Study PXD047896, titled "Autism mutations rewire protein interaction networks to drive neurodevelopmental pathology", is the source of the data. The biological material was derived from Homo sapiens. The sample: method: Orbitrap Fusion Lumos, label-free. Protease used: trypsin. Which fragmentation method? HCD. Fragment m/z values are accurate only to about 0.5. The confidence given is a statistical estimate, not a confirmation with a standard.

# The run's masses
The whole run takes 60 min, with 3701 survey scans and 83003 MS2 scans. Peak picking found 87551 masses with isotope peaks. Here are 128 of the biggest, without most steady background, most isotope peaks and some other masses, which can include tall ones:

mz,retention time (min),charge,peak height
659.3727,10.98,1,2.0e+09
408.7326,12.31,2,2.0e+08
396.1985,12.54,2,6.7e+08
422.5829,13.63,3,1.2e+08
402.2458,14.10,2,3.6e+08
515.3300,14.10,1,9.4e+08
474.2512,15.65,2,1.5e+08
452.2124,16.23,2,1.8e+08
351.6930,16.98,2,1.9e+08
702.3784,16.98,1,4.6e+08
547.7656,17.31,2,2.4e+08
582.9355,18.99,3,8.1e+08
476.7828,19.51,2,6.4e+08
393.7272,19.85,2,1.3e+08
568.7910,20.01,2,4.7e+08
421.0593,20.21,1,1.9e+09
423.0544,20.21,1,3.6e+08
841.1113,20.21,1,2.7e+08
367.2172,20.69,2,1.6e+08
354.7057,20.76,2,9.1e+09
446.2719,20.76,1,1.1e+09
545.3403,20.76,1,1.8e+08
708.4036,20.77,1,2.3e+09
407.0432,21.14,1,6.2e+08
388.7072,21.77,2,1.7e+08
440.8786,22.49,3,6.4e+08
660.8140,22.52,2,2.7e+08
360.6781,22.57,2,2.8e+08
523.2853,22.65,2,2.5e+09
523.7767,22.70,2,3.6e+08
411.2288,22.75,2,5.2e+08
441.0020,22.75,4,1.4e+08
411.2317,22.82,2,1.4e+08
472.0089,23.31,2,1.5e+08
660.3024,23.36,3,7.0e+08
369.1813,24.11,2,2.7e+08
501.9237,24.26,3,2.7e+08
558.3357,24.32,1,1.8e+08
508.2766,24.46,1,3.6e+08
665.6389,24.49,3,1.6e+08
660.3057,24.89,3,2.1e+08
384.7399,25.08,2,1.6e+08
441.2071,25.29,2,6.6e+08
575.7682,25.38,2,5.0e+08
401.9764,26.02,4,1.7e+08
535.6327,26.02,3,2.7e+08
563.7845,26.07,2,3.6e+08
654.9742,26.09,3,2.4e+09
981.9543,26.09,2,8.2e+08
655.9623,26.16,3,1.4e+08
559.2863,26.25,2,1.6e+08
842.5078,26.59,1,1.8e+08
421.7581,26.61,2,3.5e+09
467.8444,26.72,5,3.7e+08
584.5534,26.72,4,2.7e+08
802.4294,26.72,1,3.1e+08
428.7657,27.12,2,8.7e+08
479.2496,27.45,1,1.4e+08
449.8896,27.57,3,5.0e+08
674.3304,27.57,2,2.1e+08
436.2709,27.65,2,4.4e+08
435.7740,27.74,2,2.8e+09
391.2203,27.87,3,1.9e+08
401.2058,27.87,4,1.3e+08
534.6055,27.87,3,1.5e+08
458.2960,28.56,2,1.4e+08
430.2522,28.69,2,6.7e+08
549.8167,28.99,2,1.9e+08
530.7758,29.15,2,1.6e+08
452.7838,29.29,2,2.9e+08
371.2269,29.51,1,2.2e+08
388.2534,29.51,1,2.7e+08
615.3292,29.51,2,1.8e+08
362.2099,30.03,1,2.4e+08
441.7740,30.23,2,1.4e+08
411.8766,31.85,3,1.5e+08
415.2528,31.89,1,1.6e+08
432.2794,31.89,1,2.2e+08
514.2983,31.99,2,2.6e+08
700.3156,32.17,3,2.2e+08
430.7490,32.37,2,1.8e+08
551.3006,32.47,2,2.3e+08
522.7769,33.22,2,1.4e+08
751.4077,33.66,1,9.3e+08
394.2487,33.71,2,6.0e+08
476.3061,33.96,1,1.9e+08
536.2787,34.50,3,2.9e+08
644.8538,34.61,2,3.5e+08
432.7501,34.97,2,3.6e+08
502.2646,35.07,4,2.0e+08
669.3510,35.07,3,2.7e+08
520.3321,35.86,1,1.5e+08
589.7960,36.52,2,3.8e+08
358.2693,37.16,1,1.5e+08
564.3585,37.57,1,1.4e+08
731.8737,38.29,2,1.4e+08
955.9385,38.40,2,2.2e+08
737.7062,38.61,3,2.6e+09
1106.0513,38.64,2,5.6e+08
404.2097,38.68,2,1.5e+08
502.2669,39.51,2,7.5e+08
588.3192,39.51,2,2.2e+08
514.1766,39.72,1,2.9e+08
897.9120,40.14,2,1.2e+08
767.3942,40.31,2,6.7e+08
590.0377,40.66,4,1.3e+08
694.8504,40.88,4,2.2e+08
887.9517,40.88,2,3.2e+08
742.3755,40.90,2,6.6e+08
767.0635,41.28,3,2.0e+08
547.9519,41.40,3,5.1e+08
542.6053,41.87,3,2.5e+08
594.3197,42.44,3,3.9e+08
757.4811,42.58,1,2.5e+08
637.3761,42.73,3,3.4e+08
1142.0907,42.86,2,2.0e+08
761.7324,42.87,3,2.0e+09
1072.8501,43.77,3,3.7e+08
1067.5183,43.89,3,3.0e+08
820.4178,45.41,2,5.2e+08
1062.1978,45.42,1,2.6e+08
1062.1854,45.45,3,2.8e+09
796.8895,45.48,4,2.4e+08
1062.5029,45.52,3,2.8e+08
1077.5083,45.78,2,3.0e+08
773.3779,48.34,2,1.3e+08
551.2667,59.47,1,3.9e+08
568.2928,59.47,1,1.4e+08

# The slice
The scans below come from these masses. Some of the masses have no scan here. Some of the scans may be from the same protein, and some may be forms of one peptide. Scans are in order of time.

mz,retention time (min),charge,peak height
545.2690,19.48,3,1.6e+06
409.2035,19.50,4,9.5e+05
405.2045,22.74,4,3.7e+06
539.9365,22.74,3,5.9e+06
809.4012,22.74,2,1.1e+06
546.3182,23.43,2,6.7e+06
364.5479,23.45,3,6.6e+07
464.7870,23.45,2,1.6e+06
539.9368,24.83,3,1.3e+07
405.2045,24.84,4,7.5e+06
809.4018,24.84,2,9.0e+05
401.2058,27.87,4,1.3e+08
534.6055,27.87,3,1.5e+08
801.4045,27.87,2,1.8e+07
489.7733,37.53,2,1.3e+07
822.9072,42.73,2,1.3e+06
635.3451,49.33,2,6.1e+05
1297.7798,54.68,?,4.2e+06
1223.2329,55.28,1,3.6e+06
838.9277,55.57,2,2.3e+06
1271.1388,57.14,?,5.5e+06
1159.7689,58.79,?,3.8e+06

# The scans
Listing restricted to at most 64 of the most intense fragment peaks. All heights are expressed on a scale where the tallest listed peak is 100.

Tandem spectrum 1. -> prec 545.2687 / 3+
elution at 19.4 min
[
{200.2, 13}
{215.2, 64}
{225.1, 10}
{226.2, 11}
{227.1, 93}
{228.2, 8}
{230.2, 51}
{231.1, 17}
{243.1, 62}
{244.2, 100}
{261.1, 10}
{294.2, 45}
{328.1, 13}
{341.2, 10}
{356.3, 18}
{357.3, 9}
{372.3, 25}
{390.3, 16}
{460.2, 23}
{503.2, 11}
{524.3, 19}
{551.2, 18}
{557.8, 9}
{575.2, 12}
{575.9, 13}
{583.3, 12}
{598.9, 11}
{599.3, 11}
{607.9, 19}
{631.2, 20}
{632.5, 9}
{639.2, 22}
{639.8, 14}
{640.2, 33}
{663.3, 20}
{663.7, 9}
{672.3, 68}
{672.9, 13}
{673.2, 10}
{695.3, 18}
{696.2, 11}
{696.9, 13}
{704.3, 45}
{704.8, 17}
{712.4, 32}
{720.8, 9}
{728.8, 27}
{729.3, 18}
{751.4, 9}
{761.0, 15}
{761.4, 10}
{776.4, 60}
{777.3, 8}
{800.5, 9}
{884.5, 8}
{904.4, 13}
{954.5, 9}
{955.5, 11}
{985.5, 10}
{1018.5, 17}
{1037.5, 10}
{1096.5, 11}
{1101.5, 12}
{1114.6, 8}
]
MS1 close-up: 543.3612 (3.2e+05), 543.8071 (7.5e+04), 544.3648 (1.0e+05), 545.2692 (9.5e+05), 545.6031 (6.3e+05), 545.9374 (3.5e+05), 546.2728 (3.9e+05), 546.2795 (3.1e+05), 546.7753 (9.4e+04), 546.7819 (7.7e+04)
Putative IDs: {"LLELM(+15.99)NKHDTEM(+15.99)K": 0.99}
From: Dual specificity tyrosine-phosphorylation-regulated kinase 1A (DYRK1A, Q13627)
Labelled peaks:
- 294.2: y2+
- 524.3: y4+
- 639.2: y5+
- 776.4: y6+
- 904.4: y7+
- 1018.5: y8+
- 583.3: y9++
- 640.2: y10++
- 704.3: y11++
- 761.0: y12++
- 227.1: b2+
- 356.3: b3+
- 712.4: b6-H2O+
- 777.3: y6+ M+1

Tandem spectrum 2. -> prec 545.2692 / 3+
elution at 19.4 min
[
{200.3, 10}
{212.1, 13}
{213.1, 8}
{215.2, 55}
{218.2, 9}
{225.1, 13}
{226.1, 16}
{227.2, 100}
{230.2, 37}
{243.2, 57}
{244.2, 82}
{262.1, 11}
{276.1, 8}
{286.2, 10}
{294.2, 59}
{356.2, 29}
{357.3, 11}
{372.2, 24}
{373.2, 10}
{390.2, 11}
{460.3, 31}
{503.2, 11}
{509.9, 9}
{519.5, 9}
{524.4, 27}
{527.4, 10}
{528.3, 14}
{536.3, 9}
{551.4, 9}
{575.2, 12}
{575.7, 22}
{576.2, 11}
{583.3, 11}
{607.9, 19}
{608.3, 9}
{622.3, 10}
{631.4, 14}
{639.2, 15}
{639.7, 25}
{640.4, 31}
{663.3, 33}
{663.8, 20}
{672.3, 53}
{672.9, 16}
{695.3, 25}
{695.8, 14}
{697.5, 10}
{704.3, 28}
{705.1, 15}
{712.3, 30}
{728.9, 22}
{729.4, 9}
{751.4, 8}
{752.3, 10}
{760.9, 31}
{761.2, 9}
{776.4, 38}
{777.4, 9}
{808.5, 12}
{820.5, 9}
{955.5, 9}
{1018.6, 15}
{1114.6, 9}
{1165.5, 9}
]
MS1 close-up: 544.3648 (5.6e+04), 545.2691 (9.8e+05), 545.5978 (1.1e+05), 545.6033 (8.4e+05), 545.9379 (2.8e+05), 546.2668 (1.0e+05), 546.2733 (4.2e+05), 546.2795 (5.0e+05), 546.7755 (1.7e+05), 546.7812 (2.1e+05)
Same precursor as scan 1 and at about the same time. Recurring here: scan 1's y2+, y4+, y5+, y6+, y8+, y9++, y11++ and y12++.
Putative IDs: {"LLELM(+15.99)NKHDTEM(+15.99)K": 0.99}
From: Dual specificity tyrosine-phosphorylation-regulated kinase 1A (DYRK1A, Q13627)
Labelled peaks:
- 294.2: y2+
- 524.4: y4+
- 639.2: y5+
- 776.4: y6+
- 1018.6: y8+
- 509.9: y8++
- 1165.5: y9+
- 583.3: y9++
- 639.7: y10++
- 704.3: y11++
- 760.9: y12++
- 227.2: b2+
- 356.2: b3+
- 276.1: y2-H2O+
- 777.4: y6+ M+1

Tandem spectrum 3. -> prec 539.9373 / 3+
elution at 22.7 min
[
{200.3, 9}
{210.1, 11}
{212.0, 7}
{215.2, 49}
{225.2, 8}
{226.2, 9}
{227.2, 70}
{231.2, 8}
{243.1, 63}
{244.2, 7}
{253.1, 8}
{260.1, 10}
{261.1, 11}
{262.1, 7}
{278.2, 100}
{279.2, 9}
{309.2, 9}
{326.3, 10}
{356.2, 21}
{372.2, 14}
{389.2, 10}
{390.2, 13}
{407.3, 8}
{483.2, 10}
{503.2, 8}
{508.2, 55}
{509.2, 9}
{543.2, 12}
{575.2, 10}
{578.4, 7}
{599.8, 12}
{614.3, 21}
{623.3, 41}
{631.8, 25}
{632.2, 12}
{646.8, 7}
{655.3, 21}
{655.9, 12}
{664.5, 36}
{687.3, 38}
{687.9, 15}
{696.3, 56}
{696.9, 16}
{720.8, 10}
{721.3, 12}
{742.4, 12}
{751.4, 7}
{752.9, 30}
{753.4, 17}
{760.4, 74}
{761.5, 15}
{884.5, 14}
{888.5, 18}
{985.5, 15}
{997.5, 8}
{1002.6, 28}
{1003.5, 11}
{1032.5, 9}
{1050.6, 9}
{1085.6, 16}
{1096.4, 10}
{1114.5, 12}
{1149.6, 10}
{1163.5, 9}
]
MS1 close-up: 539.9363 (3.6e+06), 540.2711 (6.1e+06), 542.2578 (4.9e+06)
Compared with scan 1, the neutral mass is about 15.99 Da lighter. Shared peaks include that scan's b2+ and b3+. Shifted by that mass: that scan's y2+ to 278.2, y4+ to 508.2, y5+ to 623.3, y6+ to 760.4, y7+ to 888.5.
Putative IDs: {"LLELM(+15.99)NKHDTEMK": 0.99}
From: Dual specificity tyrosine-phosphorylation-regulated kinase 1A (DYRK1A, Q13627)
Labelled peaks:
- 278.2: y2+
- 407.3: y3+
- 508.2: y4+
- 623.3: y5+
- 760.4: y6+
- 888.5: y7+
- 1002.6: y8+
- 1149.6: y9+
- 575.2: y9++
- 631.8: y10++
- 696.3: y11++
- 752.9: y12++
- 227.2: b2+
- 356.2: b3+
- 260.1: y2-H2O+
- 261.1: y2-NH3+
- 389.2: y3-H2O+
- 390.2: y3-NH3+
- 742.4: y6-H2O+
- 985.5: y8-NH3+
- 687.3: y11-H2O++
- 509.2: y4+ M+1
- 761.5: y6+ M+1
- 1003.5: y8+ M+1

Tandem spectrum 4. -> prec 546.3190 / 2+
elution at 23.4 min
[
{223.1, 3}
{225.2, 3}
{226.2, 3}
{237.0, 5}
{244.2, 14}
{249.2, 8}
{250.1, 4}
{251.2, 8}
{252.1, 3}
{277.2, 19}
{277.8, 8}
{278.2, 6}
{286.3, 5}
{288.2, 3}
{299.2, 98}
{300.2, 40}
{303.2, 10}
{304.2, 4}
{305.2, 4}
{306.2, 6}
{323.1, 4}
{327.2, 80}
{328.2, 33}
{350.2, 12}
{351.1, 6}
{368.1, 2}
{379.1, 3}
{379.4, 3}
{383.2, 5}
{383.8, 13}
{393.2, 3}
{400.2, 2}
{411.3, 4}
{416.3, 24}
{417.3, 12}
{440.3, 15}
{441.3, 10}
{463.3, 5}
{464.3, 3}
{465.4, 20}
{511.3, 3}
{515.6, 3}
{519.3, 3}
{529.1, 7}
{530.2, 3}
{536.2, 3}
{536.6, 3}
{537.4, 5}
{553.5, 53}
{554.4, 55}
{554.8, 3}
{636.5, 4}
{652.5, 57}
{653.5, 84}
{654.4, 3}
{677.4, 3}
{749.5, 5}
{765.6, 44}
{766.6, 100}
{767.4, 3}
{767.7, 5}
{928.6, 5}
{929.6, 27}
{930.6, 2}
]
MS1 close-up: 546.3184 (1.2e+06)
Putative IDs: {"YYIVHLKR": 0.98}
From: Dual specificity tyrosine-phosphorylation-regulated kinase 1A (DYRK1A, Q13627) (or a close relative)
Labelled peaks:
- 303.2: y2+
- 416.3: y3+
- 553.5: y4+
- 277.2: y4++
- 652.5: y5+
- 765.6: y6+
- 928.6: y7+
- 327.2: b2+
- 440.3: b3+
- 286.3: y2-NH3+
- 299.2: a2+
- 511.3: a4+
- 537.4: p-H2O++

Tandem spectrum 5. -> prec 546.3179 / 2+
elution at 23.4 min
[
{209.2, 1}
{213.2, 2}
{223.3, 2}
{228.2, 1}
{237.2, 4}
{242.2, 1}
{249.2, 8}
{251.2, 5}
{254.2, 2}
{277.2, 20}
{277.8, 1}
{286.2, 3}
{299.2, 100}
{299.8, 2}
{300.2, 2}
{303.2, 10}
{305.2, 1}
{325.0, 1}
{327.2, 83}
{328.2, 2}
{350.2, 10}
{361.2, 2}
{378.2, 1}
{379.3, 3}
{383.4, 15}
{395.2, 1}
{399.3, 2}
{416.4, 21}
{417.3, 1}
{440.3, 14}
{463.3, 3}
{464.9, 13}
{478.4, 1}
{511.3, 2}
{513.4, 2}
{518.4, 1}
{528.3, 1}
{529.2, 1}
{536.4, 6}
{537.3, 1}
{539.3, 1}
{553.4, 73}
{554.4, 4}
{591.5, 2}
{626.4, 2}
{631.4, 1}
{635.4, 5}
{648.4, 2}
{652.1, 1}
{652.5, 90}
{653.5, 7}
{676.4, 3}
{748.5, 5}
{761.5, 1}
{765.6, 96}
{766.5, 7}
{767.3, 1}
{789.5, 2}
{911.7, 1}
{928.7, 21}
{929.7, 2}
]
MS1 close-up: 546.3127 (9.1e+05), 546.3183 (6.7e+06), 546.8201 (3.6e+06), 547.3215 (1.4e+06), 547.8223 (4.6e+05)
Same precursor as scan 4 and at about the same time. Recurring here: that scan's b3+, y2+, y3+, y4+, y4++, y5+, y6+ and y7+.
Putative IDs: {"YYIVHLKR": 0.90}
From: Dual specificity tyrosine-phosphorylation-regulated kinase 1A (DYRK1A, Q13627) (or a close relative)
Labelled peaks:
- 303.2: y2+
- 416.4: y3+
- 553.4: y4+
- 277.2: y4++
- 652.5: y5+
- 765.6: y6+
- 383.4: y6++
- 928.7: y7+
- 464.9: y7++
- 327.2: b2+
- 440.3: b3+
- 676.4: b5+
- 789.5: b6+
- 286.2: y2-NH3+
- 399.3: y3-NH3+
- 536.4: y4-NH3+
- 635.4: y5-NH3+
- 748.5: y6-NH3+
- 299.2: a2+
- 417.3: y3+ M+1
- 537.3: y4-NH3+ M+1
- 554.4: y4+ M+1
- 653.5: y5+ M+1
- 766.5: y6+ M+1
- 929.7: y7+ M+1

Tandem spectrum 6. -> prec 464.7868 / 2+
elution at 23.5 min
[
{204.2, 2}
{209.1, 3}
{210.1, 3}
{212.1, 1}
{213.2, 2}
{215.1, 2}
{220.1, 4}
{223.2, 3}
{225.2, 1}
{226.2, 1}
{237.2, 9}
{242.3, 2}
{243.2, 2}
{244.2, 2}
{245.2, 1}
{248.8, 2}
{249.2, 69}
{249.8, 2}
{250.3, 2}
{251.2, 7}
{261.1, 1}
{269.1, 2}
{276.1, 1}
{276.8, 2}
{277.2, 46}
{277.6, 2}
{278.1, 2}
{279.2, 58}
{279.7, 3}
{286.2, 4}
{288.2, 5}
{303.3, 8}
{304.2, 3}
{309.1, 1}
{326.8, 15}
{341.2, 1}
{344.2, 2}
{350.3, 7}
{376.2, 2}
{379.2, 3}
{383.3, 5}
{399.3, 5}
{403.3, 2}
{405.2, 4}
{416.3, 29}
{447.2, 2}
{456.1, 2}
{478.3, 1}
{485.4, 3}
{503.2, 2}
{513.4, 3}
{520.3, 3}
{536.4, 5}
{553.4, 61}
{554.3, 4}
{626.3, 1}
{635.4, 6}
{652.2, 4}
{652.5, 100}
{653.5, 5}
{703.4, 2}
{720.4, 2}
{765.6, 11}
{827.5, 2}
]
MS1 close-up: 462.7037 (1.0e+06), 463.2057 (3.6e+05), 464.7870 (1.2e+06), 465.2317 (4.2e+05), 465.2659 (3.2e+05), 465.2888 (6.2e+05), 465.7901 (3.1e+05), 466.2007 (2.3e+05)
Relative to scan 5, this peptide measures about 163.06 Da lighter. The two peak together, so the shorter may have broken off the longer in the ion source. Recurring here: scan 5's y2+, y3+, y4+, y5+, y6+ and y6++. Moved by the same mass: scan 5's b3+ to 277.2 (b2+ here), b5+ to 513.4 (b4+ here).
Putative IDs: {"YIVHLKR": 0.98}
From: Dual specificity tyrosine-phosphorylation-regulated kinase 1A (DYRK1A, Q13627) (or a close relative)
Labelled peaks:
- 303.3: y2+
- 416.3: y3+
- 553.4: y4+
- 652.5: y5+
- 326.8: y5++
- 765.6: y6+
- 383.3: y6++
- 277.2: b2+
- 376.2: b3+
- 513.4: b4+
- 286.2: y2-NH3+
- 399.3: y3-NH3+
- 536.4: y4-NH3+
- 635.4: y5-NH3+
- 249.2: a2+
- 554.3: y4+ M+1
- 653.5: y5+ M+1

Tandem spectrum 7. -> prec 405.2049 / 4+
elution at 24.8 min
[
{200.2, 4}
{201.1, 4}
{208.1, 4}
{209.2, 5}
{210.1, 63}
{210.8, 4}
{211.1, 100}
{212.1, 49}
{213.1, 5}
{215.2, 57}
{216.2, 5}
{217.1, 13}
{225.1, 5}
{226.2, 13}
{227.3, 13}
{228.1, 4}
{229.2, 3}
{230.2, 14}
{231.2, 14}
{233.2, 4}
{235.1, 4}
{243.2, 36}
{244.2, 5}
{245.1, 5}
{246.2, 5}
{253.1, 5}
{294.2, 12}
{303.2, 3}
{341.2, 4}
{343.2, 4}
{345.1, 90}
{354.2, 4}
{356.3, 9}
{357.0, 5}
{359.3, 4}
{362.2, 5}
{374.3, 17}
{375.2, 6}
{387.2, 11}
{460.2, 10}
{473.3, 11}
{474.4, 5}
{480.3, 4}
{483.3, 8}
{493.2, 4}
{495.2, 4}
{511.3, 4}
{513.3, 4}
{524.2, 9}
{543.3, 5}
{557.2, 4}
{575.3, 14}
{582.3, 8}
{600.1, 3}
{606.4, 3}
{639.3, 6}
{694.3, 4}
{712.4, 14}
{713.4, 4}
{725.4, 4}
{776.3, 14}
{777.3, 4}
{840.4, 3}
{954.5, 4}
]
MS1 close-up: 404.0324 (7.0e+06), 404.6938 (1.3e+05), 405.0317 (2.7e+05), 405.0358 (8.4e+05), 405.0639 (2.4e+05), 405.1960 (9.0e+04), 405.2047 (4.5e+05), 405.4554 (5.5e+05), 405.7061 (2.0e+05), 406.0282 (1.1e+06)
Against scan 1, the neutral mass is about 15.99 Da lighter. The peaks in common include that scan's b3+, y2+, y4+, y5+ and y6+. Shifted by that mass, divided by the ion's charge: scan 1's y9++ to 575.3.
Putative IDs: {"LLELMNKHDTEM(+15.99)K": 0.90}
From: Dual specificity tyrosine-phosphorylation-regulated kinase 1A (DYRK1A, Q13627)
Labelled peaks:
- 294.2: y2+
- 524.2: y4+
- 639.3: y5+
- 776.3: y6+
- 575.3: y9++
- 356.3: b3+
- 209.2: b2-H2O+
- 582.3: b5-H2O+
- 777.3: y6+ M+1

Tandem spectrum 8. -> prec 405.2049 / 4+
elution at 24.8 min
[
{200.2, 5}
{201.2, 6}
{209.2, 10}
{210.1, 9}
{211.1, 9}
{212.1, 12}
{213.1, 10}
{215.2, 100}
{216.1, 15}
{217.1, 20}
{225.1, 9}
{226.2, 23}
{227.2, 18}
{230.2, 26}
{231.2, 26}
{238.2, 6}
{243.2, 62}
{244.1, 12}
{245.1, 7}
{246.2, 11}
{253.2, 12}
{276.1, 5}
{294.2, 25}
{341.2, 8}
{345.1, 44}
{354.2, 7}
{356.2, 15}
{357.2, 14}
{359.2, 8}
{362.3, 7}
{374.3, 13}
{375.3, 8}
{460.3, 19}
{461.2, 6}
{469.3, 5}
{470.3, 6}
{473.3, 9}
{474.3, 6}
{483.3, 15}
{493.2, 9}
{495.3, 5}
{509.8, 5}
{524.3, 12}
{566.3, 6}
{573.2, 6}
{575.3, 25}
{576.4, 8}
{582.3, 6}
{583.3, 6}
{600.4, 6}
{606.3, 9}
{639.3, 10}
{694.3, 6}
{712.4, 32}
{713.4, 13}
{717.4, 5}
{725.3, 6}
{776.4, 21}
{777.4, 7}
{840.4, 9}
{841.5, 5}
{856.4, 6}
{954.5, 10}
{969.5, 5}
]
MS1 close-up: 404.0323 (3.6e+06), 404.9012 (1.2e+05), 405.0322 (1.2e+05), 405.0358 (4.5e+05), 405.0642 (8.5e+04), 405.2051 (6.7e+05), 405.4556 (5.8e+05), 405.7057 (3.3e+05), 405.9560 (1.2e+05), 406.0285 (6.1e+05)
The same precursor as scan 7 and at about the same time. Recurring here: that scan's b3+, y2+, y4+, y5+, y6+ and y9++.
Putative IDs: {"LLELMNKHDTEM(+15.99)K": 0.99}
From: Dual specificity tyrosine-phosphorylation-regulated kinase 1A (DYRK1A, Q13627)
Labelled peaks:
- 294.2: y2+
- 212.1: y3++
- 524.3: y4+
- 639.3: y5+
- 776.4: y6+
- 509.8: y8++
- 575.3: y9++
- 356.2: b3+
- 469.3: b4+
- 600.4: b5+
- 276.1: y2-H2O+
- 566.3: y9-H2O++
- 209.2: b2-H2O+
- 582.3: b5-H2O+
- 777.4: y6+ M+1

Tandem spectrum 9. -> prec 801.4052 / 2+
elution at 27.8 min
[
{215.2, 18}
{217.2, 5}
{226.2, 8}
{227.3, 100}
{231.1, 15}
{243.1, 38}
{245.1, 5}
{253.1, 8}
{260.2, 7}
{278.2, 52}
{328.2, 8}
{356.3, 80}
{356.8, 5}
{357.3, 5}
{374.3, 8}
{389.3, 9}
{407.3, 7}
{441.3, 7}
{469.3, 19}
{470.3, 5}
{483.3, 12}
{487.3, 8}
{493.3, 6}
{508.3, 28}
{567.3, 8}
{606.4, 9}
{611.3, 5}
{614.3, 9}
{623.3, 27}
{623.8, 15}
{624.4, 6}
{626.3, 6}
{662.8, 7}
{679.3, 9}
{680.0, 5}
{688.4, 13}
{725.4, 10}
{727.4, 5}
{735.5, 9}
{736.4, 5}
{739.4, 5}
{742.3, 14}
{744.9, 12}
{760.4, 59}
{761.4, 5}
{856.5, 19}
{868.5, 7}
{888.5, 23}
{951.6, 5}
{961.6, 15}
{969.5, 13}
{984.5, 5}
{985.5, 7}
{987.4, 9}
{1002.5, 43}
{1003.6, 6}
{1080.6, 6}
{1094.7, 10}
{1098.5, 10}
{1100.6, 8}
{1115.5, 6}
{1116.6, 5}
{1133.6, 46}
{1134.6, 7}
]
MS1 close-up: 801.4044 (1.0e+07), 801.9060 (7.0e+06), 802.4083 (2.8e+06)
Against scan 3, this peptide measures about 15.99 Da lighter. The peaks in common include that scan's b3+, y2+, y3+, y4+, y5+, y6+, y7+ and y8+. Moved by the same mass, divided by the ion's charge: scan 3's y9+ to 1133.6, y9++ to 567.3, y10++ to 623.8, y11++ to 688.4, y12++ to 744.9.
Putative IDs: {"LLELMNKHDTEMK": 0.99}
From: Dual specificity tyrosine-phosphorylation-regulated kinase 1A (DYRK1A, Q13627)
Labelled peaks:
- 278.2: y2+
- 407.3: y3+
- 508.3: y4+
- 623.3: y5+
- 760.4: y6+
- 888.5: y7+
- 1002.5: y8+
- 1133.6: y9+
- 567.3: y9++
- 623.8: y10++
- 688.4: y11++
- 744.9: y12++
- 227.3: b2+
- 356.3: b3+
- 469.3: b4+
- 1094.7: b9+
- 260.2: y2-H2O+
- 389.3: y3-H2O+
- 606.4: y5-NH3+
- 742.3: y6-H2O+
- 984.5: y8-H2O+
- 985.5: y8-NH3+
- 1115.5: y9-H2O+
- 679.3: y11-H2O++
- 961.6: b8-H2O+
- 328.2: a3+
- 441.3: a4+
- 470.3: b4+ M+1
- 761.4: y6+ M+1
- 1003.6: y8+ M+1
- 1134.6: y9+ M+1

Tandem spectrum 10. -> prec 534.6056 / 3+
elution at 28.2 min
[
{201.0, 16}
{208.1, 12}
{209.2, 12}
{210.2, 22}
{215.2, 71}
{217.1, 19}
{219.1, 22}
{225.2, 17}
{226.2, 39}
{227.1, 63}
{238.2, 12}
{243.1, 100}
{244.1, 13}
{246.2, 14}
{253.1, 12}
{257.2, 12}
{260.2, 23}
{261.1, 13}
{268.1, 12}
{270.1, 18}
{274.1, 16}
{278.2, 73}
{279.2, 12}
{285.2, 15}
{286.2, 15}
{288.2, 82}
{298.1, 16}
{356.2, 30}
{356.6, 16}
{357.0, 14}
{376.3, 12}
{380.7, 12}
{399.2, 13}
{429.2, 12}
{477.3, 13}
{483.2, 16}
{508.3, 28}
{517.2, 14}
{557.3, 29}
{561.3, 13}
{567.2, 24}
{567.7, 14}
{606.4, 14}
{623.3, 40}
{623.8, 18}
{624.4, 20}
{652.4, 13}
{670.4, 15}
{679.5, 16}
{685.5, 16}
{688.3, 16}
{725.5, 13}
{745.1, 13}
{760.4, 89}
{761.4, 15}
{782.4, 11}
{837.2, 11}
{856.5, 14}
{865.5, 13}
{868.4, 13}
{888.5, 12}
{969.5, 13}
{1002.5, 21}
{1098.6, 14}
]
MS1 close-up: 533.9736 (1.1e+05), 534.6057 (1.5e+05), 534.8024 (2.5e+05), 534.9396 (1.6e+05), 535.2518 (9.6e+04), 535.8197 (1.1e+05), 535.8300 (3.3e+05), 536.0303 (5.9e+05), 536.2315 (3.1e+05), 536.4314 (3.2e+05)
The same neutral mass as scan 9, at another charge and at about the same time. Shared peaks include scan 9's y4+, y5+, y6+, y7+, y8+, y10++, y11++ and y12++.
Putative IDs: {"LLELMNKHDTEMK": 0.99}
From: Dual specificity tyrosine-phosphorylation-regulated kinase 1A (DYRK1A, Q13627)
Labelled peaks:
- 278.2: y2+
- 508.3: y4+
- 623.3: y5+
- 760.4: y6+
- 380.7: y6++
- 888.5: y7+
- 1002.5: y8+
- 623.8: y10++
- 688.3: y11++
- 745.1: y12++
- 227.1: b2+
- 356.2: b3+
- 260.2: y2-H2O+
- 761.4: y6+ M+1

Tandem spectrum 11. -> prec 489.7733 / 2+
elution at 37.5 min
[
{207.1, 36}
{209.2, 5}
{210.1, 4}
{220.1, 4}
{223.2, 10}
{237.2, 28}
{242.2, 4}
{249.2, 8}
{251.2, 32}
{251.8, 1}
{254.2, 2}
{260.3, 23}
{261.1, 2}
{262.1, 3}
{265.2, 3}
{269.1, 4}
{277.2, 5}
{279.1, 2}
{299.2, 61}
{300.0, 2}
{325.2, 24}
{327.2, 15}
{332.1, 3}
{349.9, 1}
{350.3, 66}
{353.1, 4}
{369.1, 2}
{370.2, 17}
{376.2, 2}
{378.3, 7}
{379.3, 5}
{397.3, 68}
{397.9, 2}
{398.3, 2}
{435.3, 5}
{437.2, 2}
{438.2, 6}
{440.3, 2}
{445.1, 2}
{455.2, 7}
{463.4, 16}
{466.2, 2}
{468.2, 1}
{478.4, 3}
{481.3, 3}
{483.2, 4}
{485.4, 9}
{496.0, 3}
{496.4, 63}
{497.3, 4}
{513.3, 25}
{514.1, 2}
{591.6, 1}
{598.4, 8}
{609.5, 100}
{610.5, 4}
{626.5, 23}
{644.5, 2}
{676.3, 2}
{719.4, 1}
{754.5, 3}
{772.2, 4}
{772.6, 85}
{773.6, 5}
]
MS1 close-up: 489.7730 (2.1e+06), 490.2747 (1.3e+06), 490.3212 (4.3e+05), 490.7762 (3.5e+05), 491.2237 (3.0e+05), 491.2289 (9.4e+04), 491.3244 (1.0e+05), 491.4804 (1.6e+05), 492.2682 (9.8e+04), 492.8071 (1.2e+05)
Putative IDs: {"(+43.01)-YYIVHLK": 0.40, "something unlisted": 0.60}
From: Dual specificity tyrosine-phosphorylation-regulated kinase 1A (DYRK1A, Q13627) (or a close relative), if the peptide is right
Labelled peaks:
- 260.3: y2+
- 397.3: y3+
- 496.4: y4+
- 609.5: y5+
- 772.6: y6+
- 207.1: b1+
- 370.2: b2+
- 483.2: b3+
- 719.4: b5+
- 478.4: y4-H2O+
- 754.5: y6-H2O+
- 497.3: y4+ M+1
- 610.5: y5+ M+1
- 773.6: y6+ M+1

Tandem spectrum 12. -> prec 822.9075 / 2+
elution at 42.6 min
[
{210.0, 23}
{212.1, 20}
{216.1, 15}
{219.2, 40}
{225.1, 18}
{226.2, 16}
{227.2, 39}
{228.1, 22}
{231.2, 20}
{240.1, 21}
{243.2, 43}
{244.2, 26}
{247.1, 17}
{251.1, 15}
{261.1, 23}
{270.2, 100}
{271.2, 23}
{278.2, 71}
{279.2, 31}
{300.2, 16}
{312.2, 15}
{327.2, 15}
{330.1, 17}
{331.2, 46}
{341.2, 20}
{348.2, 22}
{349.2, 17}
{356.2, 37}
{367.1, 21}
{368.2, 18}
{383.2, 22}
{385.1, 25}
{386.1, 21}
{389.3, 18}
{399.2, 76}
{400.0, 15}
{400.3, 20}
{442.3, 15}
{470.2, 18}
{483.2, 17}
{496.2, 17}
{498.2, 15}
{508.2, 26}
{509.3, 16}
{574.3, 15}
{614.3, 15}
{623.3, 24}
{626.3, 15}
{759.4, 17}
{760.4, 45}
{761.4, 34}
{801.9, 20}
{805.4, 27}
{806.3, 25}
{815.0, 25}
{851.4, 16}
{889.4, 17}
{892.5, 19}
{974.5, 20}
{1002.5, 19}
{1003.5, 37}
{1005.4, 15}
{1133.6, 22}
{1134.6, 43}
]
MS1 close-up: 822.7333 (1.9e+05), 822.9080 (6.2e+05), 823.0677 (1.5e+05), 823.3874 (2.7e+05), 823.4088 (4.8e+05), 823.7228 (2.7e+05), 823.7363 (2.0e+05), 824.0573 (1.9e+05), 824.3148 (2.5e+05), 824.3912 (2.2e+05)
Putative IDs: {"(+43.01)-LLELMNKHDTEMK": 0.35, "something unlisted": 0.65}
From: Dual specificity tyrosine-phosphorylation-regulated kinase 1A (DYRK1A, Q13627), if the peptide is right
Labelled peaks:
- 278.2: y2+
- 508.2: y4+
- 623.3: y5+
- 760.4: y6+
- 1002.5: y8+
- 1133.6: y9+
- 270.2: b2+
- 399.2: b3+
- 261.1: y2-NH3+

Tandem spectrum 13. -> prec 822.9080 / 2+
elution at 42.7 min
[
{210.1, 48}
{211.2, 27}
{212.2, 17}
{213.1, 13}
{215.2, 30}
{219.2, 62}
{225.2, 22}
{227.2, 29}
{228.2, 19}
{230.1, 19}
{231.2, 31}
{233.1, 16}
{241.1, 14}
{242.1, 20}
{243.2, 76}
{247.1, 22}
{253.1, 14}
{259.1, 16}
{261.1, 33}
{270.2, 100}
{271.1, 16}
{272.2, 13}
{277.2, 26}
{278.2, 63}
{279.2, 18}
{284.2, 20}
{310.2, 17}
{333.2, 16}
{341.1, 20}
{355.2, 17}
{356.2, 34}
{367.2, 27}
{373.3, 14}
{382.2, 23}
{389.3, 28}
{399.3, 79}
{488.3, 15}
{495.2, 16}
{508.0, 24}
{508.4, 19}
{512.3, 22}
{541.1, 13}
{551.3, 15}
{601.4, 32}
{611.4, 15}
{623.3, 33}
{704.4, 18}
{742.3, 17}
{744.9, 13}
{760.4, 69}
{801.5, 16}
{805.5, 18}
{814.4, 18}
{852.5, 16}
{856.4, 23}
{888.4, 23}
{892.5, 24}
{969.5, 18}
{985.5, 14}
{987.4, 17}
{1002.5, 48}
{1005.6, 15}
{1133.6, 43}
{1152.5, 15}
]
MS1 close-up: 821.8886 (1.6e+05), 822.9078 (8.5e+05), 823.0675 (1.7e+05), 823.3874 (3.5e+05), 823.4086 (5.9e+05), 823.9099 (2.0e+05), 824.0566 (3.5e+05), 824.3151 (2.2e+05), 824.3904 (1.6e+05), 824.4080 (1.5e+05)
Against scan 9, the neutral mass is about 43.01 Da heavier. The peaks in common include scan 9's y2+, y4+, y5+, y6+, y7+, y8+, y9+ and y12++. Shifted by that mass: that scan's b2+ to 270.2, b3+ to 399.3, b4+ to 512.3.
Putative IDs: {"(+43.01)-LLELMNKHDTEMK": 0.75, "something unlisted": 0.25}
From: Dual specificity tyrosine-phosphorylation-regulated kinase 1A (DYRK1A, Q13627), if the peptide is right
Labelled peaks:
- 278.2: y2+
- 508.4: y4+
- 623.3: y5+
- 760.4: y6+
- 888.4: y7+
- 1002.5: y8+
- 1133.6: y9+
- 744.9: y12++
- 270.2: b2+
- 399.3: b3+
- 512.3: b4+
- 261.1: y2-NH3+
- 742.3: y6-H2O+
- 985.5: y8-NH3+
- 1005.6: b8-NH3+

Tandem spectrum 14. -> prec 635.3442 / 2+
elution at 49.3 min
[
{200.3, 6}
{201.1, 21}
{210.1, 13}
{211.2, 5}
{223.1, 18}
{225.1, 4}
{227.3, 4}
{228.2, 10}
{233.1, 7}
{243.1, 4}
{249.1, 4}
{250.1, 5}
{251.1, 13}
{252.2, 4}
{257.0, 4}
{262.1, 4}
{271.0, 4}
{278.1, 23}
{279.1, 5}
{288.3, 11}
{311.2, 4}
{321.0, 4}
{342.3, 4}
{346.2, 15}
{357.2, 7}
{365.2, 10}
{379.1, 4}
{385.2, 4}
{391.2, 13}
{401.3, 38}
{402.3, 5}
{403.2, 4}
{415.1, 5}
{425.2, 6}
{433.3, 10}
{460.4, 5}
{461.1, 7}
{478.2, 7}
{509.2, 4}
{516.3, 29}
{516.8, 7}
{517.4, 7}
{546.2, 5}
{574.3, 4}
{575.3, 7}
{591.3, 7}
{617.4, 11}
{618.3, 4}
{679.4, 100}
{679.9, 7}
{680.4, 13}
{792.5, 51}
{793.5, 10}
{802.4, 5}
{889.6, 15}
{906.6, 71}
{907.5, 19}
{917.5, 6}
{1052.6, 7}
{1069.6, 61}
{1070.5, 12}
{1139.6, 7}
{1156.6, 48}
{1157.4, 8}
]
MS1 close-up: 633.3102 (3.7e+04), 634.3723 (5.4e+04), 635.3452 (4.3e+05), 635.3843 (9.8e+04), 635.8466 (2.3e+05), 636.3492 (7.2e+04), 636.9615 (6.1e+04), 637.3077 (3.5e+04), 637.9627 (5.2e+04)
Putative IDs: {"LSYNLYDLLR": 0.99}
From: Dual specificity tyrosine-phosphorylation-regulated kinase 1A (DYRK1A, Q13627) (or a close relative)
Labelled peaks:
- 288.3: y2+
- 401.3: y3+
- 516.3: y4+
- 679.4: y5+
- 792.5: y6+
- 906.6: y7+
- 1069.6: y8+
- 1156.6: y9+
- 201.1: b2+
- 478.2: b4+
- 591.3: b5+
- 889.6: y7-NH3+
- 1052.6: y8-NH3+
- 1139.6: y9-NH3+
- 346.2: b3-H2O+
- 574.3: b5-NH3+
- 402.3: y3+ M+1
- 793.5: y6+ M+1
- 907.5: y7+ M+1
- 1070.5: y8+ M+1
- 1157.4: y9+ M+1

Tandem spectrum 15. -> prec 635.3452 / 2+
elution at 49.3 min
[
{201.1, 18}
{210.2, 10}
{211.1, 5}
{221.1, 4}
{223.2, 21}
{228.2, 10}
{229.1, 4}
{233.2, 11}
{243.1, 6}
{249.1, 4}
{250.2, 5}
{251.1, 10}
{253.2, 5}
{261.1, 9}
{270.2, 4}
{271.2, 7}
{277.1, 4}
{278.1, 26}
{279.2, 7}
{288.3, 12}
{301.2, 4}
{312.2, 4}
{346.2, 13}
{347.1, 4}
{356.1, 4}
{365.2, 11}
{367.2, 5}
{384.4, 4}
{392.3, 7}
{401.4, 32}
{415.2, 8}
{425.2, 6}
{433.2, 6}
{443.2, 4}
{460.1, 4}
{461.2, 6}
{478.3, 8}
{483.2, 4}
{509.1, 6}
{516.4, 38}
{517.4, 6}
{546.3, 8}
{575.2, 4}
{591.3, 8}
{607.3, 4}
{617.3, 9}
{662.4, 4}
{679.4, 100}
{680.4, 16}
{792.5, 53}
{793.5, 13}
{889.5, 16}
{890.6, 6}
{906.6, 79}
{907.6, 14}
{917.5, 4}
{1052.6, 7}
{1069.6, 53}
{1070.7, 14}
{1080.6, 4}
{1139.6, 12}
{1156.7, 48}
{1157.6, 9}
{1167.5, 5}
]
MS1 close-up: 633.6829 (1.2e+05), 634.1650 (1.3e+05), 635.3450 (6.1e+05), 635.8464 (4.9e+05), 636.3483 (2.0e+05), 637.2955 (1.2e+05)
The same precursor as scan 14 and at about the same time. Recurring here: that scan's y2+, y3+, y4+, y5+, y6+, y7+, y8+ and y9+.
Putative IDs: {"LSYNLYDLLR": 0.99}
From: Dual specificity tyrosine-phosphorylation-regulated kinase 1A (DYRK1A, Q13627) (or a close relative)
Labelled peaks:
- 288.3: y2+
- 401.4: y3+
- 516.4: y4+
- 679.4: y5+
- 792.5: y6+
- 906.6: y7+
- 1069.6: y8+
- 1156.7: y9+
- 201.1: b2+
- 478.3: b4+
- 591.3: b5+
- 270.2: y2-H2O+
- 271.2: y2-NH3+
- 662.4: y5-NH3+
- 889.5: y7-NH3+
- 1052.6: y8-NH3+
- 1139.6: y9-NH3+
- 346.2: b3-H2O+
- 461.2: b4-NH3+
- 517.4: y4+ M+1
- 680.4: y5+ M+1
- 793.5: y6+ M+1
- 890.6: y7-NH3+ M+1
- 907.6: y7+ M+1
- 1070.7: y8+ M+1
- 1157.6: y9+ M+1

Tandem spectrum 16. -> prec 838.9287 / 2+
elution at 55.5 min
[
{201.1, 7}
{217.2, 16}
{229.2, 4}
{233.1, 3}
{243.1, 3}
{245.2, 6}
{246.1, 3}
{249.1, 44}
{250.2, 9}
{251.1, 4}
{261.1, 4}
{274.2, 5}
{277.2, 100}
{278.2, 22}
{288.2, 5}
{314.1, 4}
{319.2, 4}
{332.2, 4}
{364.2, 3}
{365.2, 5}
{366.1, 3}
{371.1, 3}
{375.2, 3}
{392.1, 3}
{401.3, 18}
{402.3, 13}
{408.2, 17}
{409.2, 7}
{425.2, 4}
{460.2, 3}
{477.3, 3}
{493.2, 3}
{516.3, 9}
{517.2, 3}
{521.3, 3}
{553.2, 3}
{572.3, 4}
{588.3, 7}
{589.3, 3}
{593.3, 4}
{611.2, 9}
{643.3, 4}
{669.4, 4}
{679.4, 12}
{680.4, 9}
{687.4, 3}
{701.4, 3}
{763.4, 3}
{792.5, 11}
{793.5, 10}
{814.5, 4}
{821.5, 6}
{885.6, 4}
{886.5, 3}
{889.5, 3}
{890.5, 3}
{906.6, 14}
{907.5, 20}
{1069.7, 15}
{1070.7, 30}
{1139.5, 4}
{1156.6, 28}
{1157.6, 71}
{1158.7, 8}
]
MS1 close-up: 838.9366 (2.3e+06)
Relative to scan 15, this peptide measures about 407.17 Da heavier. Recurring here: that scan's y2+, y3+, y4+, y5+, y6+, y7+, y8+ and y9+.
Putative IDs: {"FEMLSYNLYDLLR": 0.90}
From: Dual specificity tyrosine-phosphorylation-regulated kinase 1A (DYRK1A, Q13627)
Labelled peaks:
- 288.2: y2+
- 401.3: y3+
- 516.3: y4+
- 679.4: y5+
- 792.5: y6+
- 906.6: y7+
- 1069.7: y8+
- 1156.6: y9+
- 277.2: b2+
- 408.2: b3+
- 521.3: b4+
- 889.5: y7-NH3+
- 1139.5: y9-NH3+
- 249.1: a2+
- 517.2: y4+ M+1

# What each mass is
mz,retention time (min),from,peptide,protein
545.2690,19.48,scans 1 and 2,LLELM(+15.99)NKHDTEM(+15.99)K,DYRK1A
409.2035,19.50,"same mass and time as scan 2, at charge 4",LLELM(+15.99)NKHDTEM(+15.99)K,DYRK1A
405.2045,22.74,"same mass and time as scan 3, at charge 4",LLELM(+15.99)NKHDTEMK,DYRK1A
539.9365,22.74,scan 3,LLELM(+15.99)NKHDTEMK,DYRK1A
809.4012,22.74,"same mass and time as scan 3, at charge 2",LLELM(+15.99)NKHDTEMK,DYRK1A
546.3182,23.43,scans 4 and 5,YYIVHLKR,DYRK1A (or a close relative)
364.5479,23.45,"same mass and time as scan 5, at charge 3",YYIVHLKR,DYRK1A (or a close relative)
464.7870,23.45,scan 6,YIVHLKR,DYRK1A (or a close relative)
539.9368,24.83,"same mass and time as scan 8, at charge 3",LLELMNKHDTEM(+15.99)K,DYRK1A
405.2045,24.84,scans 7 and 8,LLELMNKHDTEM(+15.99)K,DYRK1A
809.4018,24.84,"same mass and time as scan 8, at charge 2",LLELMNKHDTEM(+15.99)K,DYRK1A
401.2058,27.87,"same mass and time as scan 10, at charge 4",LLELMNKHDTEMK,DYRK1A
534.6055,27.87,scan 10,LLELMNKHDTEMK,DYRK1A
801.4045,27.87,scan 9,LLELMNKHDTEMK,DYRK1A
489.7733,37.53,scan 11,(+43.01)-YYIVHLK (only a guess),"DYRK1A (or a close relative), if the peptide is right"
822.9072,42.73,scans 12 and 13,(+43.01)-LLELMNKHDTEMK (uncertain),"DYRK1A, if the peptide is right"
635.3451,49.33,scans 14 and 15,LSYNLYDLLR,DYRK1A (or a close relative)
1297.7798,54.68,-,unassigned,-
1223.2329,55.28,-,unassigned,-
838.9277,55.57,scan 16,FEMLSYNLYDLLR,DYRK1A
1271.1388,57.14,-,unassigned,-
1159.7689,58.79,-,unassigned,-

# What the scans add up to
- Scans 1, 2, 3, 4, 5, 6, 7, 8, 9, 10, 14, 15 and 16: 5 peptides of Dual specificity tyrosine-phosphorylation-regulated kinase 1A (DYRK1A, Q13627). These scans cover residues 206-226 and 238-250 of its 763 residues. 3 of the peptides could also come from a close relative. Scans 11, 12 and 13 may belong here too.